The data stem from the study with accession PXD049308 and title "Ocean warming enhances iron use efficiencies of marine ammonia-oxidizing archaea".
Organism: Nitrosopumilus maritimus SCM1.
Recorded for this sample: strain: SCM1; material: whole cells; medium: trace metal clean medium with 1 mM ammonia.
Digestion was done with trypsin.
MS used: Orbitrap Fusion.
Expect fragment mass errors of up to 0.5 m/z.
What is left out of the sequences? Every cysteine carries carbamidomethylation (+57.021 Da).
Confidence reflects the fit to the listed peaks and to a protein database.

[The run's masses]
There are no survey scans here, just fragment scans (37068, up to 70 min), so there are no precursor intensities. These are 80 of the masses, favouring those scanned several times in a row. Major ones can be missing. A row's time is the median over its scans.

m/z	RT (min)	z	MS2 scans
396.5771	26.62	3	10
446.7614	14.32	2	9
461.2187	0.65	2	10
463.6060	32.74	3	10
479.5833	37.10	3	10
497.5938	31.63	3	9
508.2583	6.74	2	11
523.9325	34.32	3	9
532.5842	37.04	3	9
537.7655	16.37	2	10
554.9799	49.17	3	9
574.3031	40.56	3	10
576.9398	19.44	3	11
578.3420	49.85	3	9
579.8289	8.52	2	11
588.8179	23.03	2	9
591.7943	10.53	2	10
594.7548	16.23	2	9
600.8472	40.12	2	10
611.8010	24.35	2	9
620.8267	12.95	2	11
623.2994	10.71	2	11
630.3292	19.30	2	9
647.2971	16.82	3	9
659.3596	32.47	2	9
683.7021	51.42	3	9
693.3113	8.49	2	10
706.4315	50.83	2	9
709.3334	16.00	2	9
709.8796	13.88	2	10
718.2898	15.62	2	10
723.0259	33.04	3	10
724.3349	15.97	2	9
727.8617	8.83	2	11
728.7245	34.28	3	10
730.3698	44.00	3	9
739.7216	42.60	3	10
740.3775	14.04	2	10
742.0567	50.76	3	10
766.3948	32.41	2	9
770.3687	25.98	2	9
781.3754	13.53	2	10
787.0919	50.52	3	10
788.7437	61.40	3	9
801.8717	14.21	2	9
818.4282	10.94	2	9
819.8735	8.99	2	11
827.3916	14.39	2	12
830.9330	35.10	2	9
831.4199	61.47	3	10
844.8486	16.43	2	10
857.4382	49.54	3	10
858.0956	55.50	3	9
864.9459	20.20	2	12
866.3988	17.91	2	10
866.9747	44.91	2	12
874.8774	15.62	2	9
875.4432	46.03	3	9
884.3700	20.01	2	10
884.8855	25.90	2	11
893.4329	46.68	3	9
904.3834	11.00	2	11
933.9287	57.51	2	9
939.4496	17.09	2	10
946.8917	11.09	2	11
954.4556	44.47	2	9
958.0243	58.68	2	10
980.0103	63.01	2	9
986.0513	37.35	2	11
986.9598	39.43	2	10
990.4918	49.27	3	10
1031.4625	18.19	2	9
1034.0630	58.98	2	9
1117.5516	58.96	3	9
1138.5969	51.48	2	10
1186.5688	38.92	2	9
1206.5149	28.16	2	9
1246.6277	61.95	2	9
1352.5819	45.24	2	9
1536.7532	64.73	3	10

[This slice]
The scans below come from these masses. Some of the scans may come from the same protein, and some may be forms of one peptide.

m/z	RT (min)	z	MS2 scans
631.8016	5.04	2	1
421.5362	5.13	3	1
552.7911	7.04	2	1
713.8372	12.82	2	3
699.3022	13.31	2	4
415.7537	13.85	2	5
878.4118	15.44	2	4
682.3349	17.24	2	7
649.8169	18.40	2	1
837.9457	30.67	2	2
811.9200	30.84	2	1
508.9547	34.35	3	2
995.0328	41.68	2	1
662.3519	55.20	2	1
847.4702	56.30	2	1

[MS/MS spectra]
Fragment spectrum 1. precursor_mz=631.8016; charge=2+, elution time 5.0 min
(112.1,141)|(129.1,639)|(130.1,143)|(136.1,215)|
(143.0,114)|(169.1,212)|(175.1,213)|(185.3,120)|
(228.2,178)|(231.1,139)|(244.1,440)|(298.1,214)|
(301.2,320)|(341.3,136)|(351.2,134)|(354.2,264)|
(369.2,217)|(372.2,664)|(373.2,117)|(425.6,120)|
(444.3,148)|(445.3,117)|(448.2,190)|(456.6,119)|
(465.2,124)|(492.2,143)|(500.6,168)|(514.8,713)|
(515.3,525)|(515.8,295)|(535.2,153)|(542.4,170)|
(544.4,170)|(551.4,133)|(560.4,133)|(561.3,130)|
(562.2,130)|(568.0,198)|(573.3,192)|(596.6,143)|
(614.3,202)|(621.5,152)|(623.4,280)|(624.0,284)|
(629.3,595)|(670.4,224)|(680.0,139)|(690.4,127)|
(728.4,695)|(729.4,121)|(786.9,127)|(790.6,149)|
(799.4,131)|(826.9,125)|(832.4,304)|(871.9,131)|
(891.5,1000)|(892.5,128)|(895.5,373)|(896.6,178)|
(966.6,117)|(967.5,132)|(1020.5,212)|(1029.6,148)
Annotated peaks: 136.1: immonium Y, 175.1: y1, 354.2: b3-H2O, 372.2: b3, 373.2: b3 13C, 514.8: y8++, 535.2: b4, 542.4: y4, 629.3: y5, 728.4: y6, 729.4: y6 13C, 832.4: b7-H2O, 891.5: y7, 892.5: y7 13C
Candidate: AYHYVSETHR [99%]

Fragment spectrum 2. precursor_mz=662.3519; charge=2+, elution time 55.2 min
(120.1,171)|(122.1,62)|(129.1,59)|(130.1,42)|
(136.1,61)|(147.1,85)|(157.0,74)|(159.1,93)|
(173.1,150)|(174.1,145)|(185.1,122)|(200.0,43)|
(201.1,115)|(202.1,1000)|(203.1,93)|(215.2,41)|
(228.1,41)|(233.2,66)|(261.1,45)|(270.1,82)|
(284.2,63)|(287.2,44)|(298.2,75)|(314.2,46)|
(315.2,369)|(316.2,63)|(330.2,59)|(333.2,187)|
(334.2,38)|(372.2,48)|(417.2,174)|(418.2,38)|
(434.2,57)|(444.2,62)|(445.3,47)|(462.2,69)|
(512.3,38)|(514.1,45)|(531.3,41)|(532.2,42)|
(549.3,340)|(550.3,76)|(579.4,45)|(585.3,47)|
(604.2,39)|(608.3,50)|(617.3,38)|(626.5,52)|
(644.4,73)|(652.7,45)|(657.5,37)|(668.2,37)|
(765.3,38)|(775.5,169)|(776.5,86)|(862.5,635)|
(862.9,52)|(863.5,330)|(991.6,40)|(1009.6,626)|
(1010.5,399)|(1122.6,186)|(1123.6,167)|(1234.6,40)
Annotated peaks: 120.1: immonium F, 129.1: y1-H2O, 147.1: y1, 159.1: immonium W, 185.1: b2-NH3, 202.1: b2, 287.2: a3, 298.2: b3-NH3, 315.2: b3, 333.2: y2, 434.2: a4, 549.3: y4 or b5, 775.5: y6 or b7, 862.5: y7, 1009.6: y8, 1010.5: y8 13C, 1122.6: y9, 1123.6: y9 13C
Candidate: SNLFSLLSEWK [99%]

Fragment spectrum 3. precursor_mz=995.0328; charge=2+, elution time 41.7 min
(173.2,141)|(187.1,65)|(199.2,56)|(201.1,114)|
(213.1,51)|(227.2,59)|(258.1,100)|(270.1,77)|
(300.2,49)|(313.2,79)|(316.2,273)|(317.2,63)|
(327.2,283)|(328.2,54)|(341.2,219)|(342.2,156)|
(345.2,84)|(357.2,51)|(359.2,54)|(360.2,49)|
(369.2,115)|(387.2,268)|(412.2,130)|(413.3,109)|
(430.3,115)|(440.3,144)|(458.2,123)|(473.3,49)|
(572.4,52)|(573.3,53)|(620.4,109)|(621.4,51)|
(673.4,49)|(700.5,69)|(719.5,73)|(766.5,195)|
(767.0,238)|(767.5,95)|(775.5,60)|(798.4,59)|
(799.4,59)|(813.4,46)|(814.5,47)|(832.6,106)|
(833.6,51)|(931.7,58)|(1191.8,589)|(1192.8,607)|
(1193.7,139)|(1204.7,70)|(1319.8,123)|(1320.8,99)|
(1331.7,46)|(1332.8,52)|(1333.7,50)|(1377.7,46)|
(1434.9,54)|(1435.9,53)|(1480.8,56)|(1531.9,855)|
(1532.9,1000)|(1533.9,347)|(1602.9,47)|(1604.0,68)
Annotated peaks: 173.2: a2, 201.1: b2, 316.2: b3, 359.2: a4, 369.2: b4-H2O, 387.2: b4, 430.3: a5, 440.3: b5-H2O, 458.2: b5, 620.4: y6, 621.4: y6 13C, 719.5: y7, 766.5: y15++, 798.4: b9, 814.5: y8-H2O, 832.6: y8, 833.6: y8 13C, 931.7: y9, 1191.8: y11, 1319.8: y13, 1320.8: y13 13C, 1434.9: y14, 1435.9: y14 13C, 1531.9: y15, 1532.9: y15 13C, 1602.9: y16
Candidate: SIDAAPDGAPYVIVSLSSVK [99%]

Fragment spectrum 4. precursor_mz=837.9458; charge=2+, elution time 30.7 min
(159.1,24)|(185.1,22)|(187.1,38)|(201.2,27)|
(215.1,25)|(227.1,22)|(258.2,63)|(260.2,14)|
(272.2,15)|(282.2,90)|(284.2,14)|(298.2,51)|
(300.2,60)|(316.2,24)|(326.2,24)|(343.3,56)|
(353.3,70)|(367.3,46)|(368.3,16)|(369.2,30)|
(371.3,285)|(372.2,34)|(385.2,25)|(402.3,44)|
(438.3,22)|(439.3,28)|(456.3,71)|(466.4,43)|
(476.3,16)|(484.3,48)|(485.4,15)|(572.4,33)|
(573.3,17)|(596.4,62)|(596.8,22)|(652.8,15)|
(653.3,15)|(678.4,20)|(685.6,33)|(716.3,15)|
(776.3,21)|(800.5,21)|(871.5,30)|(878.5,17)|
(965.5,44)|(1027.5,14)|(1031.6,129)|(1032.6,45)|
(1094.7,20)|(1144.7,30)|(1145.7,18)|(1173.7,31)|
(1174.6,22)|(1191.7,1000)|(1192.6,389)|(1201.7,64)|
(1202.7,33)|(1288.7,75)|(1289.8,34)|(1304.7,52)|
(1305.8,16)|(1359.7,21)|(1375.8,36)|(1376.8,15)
Annotated peaks: 201.2: b2, 272.2: a3, 282.2: b3-H2O, 300.2: b3, 343.3: a4, 353.3: b4-H2O, 371.3: b4, 372.2: b4 13C, 456.3: a5, 466.4: b5-H2O, 476.3: y4, 484.3: b5, 485.4: b5 13C, 596.4: y11++, 678.4: y6, 965.5: y9, 1173.7: y11-H2O, 1191.7: y11, 1192.6: y11 13C, 1304.7: y12, 1305.8: y12 13C, 1375.8: y13, 1376.8: y13 13C
Candidate: LSVAIPESSLSDESLK [99%]

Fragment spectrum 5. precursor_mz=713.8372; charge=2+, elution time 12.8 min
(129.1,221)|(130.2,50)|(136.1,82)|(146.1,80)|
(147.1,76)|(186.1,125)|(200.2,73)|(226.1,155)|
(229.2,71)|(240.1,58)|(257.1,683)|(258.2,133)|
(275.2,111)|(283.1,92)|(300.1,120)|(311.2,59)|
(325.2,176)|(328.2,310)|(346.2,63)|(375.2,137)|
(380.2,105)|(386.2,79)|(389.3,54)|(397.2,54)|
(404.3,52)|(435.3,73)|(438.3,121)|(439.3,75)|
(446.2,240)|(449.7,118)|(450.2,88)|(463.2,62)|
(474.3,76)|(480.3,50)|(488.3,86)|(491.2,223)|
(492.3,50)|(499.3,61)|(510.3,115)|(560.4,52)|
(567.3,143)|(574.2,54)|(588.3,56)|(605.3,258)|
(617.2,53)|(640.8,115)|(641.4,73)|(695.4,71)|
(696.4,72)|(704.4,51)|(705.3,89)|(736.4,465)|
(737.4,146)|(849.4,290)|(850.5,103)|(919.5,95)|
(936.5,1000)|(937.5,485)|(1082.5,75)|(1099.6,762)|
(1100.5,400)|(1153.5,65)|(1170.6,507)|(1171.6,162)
Annotated peaks: 129.1: b2, 136.1: immonium Y, 147.1: y1, 229.2: a3, 240.1: b3-NH3, 257.1: b3, 275.2: y2, 300.1: a4, 311.2: b4-NH3, 328.2: b4, 386.2: y3-H2O, 404.3: y3, 463.2: a5, 491.2: y4 or b5, 560.4: b6-H2O, 588.3: y5-NH3, 605.3: y5, 736.4: y6, 737.4: y6 13C, 849.4: y7, 850.5: y7 13C, 919.5: b9-NH3 or y8-NH3, 936.5: y8, 937.5: y8 13C, 1082.5: y9-NH3, 1099.6: y9, 1100.5: y9 13C, 1153.5: y10-NH3, 1170.6: y10, 1171.6: y10 13C
Candidate: AGQAYSIMNSEQK [99%]

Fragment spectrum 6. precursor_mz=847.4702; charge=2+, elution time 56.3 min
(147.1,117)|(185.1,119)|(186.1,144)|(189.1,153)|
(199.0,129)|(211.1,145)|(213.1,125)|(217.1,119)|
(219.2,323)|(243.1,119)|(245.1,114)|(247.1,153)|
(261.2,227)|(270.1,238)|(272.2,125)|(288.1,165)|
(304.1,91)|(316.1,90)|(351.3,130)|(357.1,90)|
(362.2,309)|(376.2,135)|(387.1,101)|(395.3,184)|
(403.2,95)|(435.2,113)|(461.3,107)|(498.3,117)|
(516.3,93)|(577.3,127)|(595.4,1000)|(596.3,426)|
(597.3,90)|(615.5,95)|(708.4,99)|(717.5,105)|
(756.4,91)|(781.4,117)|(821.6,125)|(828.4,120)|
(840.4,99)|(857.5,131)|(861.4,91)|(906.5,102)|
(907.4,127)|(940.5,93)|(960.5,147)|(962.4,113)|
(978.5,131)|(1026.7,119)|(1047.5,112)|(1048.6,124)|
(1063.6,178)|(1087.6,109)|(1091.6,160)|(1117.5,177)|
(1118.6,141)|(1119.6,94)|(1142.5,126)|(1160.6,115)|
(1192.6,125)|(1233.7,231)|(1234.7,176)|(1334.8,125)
Annotated peaks: 147.1: y1, 186.1: y2-H2O, 219.2: a2, 247.1: b2, 351.3: y3, 362.2: b3, 461.3: b4, 498.3: y4, 577.3: y5-H2O, 595.4: y5, 596.3: y5 13C, 708.4: y6, 717.5: a7, 821.6: y7, 1063.6: y9, 1233.7: y11, 1234.7: y11 13C
Candidate: FVDVGINQLIPFFGK [99%]

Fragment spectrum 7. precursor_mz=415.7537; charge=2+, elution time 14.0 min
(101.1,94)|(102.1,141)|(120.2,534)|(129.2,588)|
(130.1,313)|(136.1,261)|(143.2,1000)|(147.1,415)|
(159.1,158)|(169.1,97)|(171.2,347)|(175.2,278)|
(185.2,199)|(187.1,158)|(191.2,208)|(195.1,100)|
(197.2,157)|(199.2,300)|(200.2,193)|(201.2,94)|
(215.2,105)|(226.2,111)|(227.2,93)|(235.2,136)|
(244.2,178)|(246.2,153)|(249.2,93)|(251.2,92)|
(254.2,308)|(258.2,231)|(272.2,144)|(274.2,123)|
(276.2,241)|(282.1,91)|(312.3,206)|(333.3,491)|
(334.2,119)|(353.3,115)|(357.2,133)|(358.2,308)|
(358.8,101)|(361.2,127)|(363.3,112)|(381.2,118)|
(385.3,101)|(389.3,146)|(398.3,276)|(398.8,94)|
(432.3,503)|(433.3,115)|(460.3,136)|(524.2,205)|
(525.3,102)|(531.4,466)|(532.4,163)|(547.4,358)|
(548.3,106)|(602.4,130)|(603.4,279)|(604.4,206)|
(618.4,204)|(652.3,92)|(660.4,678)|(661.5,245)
Annotated peaks: 102.1: a1, 129.2: y1-H2O, 147.1: y1, 159.1: a2, 169.1: b2-H2O, 187.1: b2, 246.2: y2, 272.2: a3, 282.1: b3-H2O, 333.3: y3, 381.2: b4-H2O, 432.3: y4, 433.3: y4 13C, 531.4: y5, 532.4: y5 13C
Candidate: EGIVVSVK [99%]

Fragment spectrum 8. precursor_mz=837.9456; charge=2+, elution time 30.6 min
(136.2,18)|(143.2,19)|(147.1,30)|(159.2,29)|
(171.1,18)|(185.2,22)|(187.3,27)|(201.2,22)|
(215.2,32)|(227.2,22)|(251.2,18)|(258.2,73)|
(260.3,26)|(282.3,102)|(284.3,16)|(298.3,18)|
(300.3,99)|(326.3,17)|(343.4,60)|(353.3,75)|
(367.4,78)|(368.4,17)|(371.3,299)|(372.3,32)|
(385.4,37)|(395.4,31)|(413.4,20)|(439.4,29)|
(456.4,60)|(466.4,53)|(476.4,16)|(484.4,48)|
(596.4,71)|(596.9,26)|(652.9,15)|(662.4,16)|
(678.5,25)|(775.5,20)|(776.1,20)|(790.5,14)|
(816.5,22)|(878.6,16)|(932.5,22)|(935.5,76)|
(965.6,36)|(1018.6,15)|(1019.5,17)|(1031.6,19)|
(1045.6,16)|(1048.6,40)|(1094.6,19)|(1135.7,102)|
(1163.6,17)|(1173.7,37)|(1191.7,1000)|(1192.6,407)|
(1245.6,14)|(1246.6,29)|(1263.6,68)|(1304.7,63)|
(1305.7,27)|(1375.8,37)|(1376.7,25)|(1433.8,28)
Same precursor as scan 4 and at about the same time. The peaks in common include scan 4's b5, y4, y6, y9, y11, y11++, y12 and y13.
Annotated peaks: 147.1: y1, 201.2: b2, 260.3: y2, 282.3: b3-H2O, 300.3: b3, 343.4: a4, 353.3: b4-H2O, 371.3: b4, 372.3: b4 13C, 456.4: a5, 466.4: b5-H2O, 476.4: y4, 484.4: b5, 596.4: y11++, 678.5: y6, 965.6: y9, 1173.7: y11-H2O, 1191.7: y11, 1192.6: y11 13C, 1304.7: y12, 1305.7: y12 13C, 1375.8: y13, 1376.7: y13 13C
Candidate: LSVAIPESSLSDESLK [99%]

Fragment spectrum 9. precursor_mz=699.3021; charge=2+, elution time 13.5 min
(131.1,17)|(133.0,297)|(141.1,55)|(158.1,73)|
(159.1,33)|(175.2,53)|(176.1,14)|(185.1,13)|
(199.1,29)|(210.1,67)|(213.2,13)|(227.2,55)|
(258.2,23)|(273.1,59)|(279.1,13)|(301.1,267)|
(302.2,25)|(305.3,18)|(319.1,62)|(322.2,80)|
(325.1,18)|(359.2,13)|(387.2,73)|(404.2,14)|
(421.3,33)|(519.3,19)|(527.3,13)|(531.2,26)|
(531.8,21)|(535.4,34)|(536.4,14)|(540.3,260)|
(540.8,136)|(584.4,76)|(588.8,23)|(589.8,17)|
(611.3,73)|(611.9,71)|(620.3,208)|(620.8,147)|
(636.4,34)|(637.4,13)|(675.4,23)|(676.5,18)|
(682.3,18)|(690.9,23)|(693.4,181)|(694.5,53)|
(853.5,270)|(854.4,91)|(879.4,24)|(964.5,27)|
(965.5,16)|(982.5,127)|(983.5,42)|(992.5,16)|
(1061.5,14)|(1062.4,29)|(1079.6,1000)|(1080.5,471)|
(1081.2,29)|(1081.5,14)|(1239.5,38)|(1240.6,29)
Annotated peaks: 131.1: a2, 141.1: b2-H2O, 158.1: y1-NH3, 159.1: b2, 175.2: y1, 301.1: b3-H2O, 319.1: b3, 322.2: y2, 421.3: y3, 527.3: b5-H2O, 535.4: y4, 536.4: y4 13C, 540.3: y9++, 611.3: y10-H2O++, 620.3: y10++, 636.4: y5, 637.4: y5 13C, 675.4: y6-H2O, 693.4: y6, 694.5: y6 13C, 853.5: y7, 854.4: y7 13C, 964.5: y8-H2O, 982.5: y8, 983.5: y8 13C, 1061.5: y9-H2O, 1062.4: y9-NH3, 1079.6: y9, 1080.5: y9 13C, 1239.5: y10, 1240.6: y10 13C
Candidate: GTCPECGTNVFR [99%]

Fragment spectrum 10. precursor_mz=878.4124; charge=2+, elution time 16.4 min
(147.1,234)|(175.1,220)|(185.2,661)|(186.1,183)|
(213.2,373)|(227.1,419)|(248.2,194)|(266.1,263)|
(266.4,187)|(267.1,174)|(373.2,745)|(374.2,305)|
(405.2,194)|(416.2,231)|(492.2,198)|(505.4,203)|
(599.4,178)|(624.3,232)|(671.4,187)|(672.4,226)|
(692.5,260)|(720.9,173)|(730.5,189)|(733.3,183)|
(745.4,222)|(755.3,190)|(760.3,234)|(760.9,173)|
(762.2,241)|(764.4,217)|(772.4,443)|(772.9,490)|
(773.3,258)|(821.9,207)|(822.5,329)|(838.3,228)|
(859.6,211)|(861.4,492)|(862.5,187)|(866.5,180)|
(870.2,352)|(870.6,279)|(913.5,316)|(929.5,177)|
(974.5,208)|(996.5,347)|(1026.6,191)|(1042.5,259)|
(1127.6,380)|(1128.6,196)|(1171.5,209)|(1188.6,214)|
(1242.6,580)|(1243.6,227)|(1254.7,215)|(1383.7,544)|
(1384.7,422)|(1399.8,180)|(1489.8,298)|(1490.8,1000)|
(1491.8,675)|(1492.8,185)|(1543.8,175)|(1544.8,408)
Annotated peaks: 147.1: y1, 185.2: a2, 213.2: b2, 373.2: y3, 671.4: y11++, 692.5: b12++, 730.5: y6, 760.3: b7, 772.4: y13++, 821.9: y14++, 870.2: prec-NH3++, 996.5: y8, 1026.6: b9, 1127.6: y9, 1128.6: y9 13C, 1242.6: y10, 1243.6: y10 13C, 1254.7: b11, 1383.7: b12, 1384.7: b12 13C, 1543.8: y13
Candidate: IVSDVDMHEDIEPEK [99%]

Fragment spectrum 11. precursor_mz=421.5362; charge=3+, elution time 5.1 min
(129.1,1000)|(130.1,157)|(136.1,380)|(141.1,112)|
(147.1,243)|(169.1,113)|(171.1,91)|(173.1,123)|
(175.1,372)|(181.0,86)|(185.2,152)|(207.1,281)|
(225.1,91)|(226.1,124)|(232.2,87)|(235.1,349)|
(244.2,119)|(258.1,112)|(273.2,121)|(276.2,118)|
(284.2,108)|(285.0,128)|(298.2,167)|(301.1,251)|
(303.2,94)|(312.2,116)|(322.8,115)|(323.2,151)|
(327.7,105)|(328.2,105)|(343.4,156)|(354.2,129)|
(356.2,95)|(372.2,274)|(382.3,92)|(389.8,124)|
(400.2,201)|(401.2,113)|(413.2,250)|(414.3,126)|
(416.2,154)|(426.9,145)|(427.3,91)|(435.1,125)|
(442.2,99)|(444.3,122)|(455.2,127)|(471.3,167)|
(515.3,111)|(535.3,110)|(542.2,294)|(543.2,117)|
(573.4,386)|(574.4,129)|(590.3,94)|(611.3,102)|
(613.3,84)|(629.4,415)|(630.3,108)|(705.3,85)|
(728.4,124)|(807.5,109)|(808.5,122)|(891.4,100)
Same neutral mass as scan 1, in a different charge state and at about the same time. Recurring here: that scan's b3, b4, y1, y4, y5, y6 and y7.
Annotated peaks: 136.1: immonium Y, 175.1: y1, 207.1: a2 or y3++, 235.1: b2, 312.2: y2, 354.2: b3-H2O, 372.2: b3, 413.2: y3, 535.3: b4, 542.2: y4, 543.2: y4 13C, 629.4: y5, 630.3: y5 13C, 728.4: y6, 891.4: y7
Candidate: AYHYVSETHR [99%]

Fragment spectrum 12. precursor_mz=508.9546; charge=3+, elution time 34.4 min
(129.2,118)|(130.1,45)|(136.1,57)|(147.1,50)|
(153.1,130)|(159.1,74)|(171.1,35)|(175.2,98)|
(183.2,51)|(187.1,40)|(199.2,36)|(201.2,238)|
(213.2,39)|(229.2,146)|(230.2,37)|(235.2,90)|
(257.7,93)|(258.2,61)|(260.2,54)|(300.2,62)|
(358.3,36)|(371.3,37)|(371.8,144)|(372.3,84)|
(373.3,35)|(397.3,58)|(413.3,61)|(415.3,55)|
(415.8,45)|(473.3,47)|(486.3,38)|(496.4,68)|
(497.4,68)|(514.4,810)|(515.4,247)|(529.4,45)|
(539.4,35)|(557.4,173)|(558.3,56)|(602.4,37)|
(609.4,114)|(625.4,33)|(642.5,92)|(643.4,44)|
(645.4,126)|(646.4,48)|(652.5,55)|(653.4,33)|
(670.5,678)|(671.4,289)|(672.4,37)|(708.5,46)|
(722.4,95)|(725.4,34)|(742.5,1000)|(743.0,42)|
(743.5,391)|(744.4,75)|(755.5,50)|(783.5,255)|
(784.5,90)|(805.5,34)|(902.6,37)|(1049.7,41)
Annotated peaks: 175.2: y1, 187.1: b3++, 257.7: y4++, 258.2: b2, 371.8: y6++, 486.3: b4, 496.4: y4-H2O, 514.4: y4, 515.4: y4 13C, 529.4: a5, 539.4: b5-H2O, 557.4: b5, 558.3: b5 13C, 642.5: a6, 645.4: y5, 646.4: y5 13C, 652.5: b6-H2O, 670.5: b6, 671.4: b6 13C, 725.4: y6-NH3, 742.5: y6, 783.5: b7, 784.5: b7 13C
Candidate: KEDLALIPMPIER [99%]

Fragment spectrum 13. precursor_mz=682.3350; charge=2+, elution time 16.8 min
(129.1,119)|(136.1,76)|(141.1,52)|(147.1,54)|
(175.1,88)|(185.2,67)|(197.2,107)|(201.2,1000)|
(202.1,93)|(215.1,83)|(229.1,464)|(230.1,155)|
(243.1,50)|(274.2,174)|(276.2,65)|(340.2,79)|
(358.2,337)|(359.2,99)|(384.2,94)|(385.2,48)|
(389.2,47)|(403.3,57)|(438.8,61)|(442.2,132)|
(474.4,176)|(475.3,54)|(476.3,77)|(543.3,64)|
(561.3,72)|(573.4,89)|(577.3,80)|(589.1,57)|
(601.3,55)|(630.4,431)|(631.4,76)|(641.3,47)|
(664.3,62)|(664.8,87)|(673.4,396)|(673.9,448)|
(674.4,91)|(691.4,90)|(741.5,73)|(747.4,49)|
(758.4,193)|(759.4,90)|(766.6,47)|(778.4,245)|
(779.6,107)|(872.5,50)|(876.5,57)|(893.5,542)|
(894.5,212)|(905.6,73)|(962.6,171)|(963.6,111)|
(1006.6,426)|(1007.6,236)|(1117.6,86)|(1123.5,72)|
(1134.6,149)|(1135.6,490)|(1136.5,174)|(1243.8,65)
Annotated peaks: 175.1: y1, 274.2: y2, 384.2: b4-H2O, 403.3: y3, 442.2: b5-NH3, 474.4: y4, 475.3: y4 13C, 573.4: y5, 630.4: y6, 631.4: y6 13C, 673.4: prec-H2O++, 741.5: y7-NH3, 758.4: y7, 759.4: y7 13C, 872.5: b9-H2O, 905.6: y8, 962.6: y9, 963.6: y9 13C, 1117.6: y11-NH3, 1134.6: y11
Candidate: QTGDGFQGVAEVR [99%]

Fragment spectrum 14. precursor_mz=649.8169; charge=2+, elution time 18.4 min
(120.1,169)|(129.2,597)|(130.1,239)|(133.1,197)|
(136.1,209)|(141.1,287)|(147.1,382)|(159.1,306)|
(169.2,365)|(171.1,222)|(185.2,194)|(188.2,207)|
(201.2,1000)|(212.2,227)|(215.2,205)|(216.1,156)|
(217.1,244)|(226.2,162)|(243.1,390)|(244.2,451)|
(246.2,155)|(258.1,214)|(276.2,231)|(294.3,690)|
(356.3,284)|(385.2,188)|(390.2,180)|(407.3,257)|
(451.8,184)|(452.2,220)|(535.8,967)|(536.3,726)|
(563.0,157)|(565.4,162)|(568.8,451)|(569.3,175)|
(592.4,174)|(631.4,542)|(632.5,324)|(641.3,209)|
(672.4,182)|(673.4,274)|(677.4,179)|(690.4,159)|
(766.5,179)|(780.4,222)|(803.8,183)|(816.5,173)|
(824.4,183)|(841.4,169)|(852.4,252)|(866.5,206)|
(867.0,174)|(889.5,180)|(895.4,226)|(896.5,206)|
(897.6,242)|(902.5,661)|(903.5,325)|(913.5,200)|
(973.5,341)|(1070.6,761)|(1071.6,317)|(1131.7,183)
Annotated peaks: 129.2: y1-H2O, 136.1: immonium Y, 147.1: y1, 171.1: b2, 258.1: y2-H2O, 276.2: y2, 356.3: b4, 536.3: y8++, 780.4: y6
Candidate: VAGKYVMNCEK [80%]

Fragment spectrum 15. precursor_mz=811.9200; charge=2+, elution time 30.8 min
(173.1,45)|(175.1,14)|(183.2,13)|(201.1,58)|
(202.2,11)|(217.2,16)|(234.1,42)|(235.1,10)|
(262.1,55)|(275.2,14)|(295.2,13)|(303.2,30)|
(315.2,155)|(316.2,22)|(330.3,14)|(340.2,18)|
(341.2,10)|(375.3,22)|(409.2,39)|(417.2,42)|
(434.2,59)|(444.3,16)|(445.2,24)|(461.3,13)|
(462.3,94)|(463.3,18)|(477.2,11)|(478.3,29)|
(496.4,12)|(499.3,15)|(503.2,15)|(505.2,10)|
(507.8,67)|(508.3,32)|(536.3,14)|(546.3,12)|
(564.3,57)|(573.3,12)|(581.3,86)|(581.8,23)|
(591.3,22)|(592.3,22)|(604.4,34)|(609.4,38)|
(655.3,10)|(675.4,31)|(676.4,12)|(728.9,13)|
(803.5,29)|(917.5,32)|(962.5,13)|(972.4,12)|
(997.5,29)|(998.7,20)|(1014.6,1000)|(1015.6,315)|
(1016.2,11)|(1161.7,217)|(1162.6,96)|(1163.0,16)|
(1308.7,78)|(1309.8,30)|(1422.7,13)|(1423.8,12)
Annotated peaks: 173.1: a2, 201.1: b2, 315.2: b3, 375.3: y3, 434.2: a4, 445.2: b4-NH3, 462.3: b4, 463.3: b4 13C, 507.8: y9++, 581.3: a5 or y10++, 591.3: b5-H2O, 592.3: b5-NH3, 604.4: y5, 609.4: b5, 675.4: y6, 676.4: y6 13C, 917.5: y8, 997.5: y9-NH3, 998.7: y9-NH3 13C, 1014.6: y9, 1015.6: y9 13C, 1161.7: y10, 1162.6: y10 13C, 1308.7: y11, 1309.8: y11 13C
Candidate: SLNFFPNQATQTVR [99%]

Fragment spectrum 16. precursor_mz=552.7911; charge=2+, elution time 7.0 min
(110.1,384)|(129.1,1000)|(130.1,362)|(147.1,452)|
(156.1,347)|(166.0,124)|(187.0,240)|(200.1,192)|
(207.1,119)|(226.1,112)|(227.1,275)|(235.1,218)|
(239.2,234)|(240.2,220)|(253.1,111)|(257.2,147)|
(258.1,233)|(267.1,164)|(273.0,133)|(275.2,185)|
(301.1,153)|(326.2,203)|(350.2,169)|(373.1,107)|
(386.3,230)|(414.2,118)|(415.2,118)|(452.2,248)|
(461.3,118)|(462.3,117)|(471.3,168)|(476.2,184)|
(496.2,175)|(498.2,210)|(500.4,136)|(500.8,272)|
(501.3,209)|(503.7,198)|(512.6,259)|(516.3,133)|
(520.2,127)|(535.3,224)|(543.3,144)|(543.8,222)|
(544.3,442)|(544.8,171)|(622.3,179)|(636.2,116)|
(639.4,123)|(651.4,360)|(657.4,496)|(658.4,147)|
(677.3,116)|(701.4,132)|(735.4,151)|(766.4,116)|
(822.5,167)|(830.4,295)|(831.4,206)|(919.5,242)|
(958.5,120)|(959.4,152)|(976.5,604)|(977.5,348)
Annotated peaks: 129.1: y1-H2O, 147.1: y1, 257.2: y2-H2O, 258.1: y2-NH3, 275.2: y2, 535.3: y4, 543.8: prec-H2O++, 622.3: y5, 701.4: b7, 735.4: y6, 822.5: y7, 830.4: b8, 919.5: y8, 958.5: b9, 959.4: y9-NH3, 976.5: y9, 977.5: y9 13C
Candidate: KGPSLSMEQK [99%]

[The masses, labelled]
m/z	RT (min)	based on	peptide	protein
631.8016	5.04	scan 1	AYHYVSETHR	Gamma-glutamyltransferase (A9A3G8)
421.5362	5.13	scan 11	AYHYVSETHR	Gamma-glutamyltransferase (A9A3G8)
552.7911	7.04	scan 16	KGPSLSMEQK	Uncharacterized protein (A9A281)
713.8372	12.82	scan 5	AGQAYSIMNSEQK	Uncharacterized protein (A9A281)
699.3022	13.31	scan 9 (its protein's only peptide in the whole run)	GTCPECGTNVFR	DUF5679 domain-containing protein (A9A3P7) (rests on one peptide)
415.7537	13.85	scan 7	EGIVVSVK	RNA methyltransferase protein (A9A5J5)
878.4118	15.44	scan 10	IVSDVDMHEDIEPEK	Methyltransferase type 11 (A9A1W5)
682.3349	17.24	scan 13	QTGDGFQGVAEVR	Gamma-glutamyltransferase (A9A3G8)
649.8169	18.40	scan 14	VAGKYVMNCEK (uncertain)	Methyltransferase type 11 (A9A1W5), if the peptide is right
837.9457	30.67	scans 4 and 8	LSVAIPESSLSDESLK	RNA methyltransferase protein (A9A5J5)
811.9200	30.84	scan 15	SLNFFPNQATQTVR	RNA methyltransferase protein (A9A5J5)
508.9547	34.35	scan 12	KEDLALIPMPIER	Gamma-glutamyltransferase (A9A3G8)
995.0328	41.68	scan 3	SIDAAPDGAPYVIVSLSSVK	Uncharacterized protein (A9A5B4)
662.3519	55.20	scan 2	SNLFSLLSEWK	RNA methyltransferase protein (A9A5J5)
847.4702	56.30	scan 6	FVDVGINQLIPFFGK	RNA methyltransferase protein (A9A5J5)

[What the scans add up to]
- Scans 1, 11, 12 and 13: 3 peptides of Gamma-glutamyltransferase (Nmar_1004, A9A3G8). These scans cover residues 234-246, 291-300 and 520-532 of its 541 residues.
- Scans 2, 4, 6, 7, 8 and 15: 5 peptides of RNA methyltransferase protein (Nmar_0810, A9A5J5). These scans cover residues 3-18, 109-116, 120-134, 174-184 and 239-252 of its 270 residues.
- Scans 5 and 16: 2 peptides of Uncharacterized protein (Nmar_0896, A9A281). These scans cover residues 13-22 and 82-94 of its 109 residues.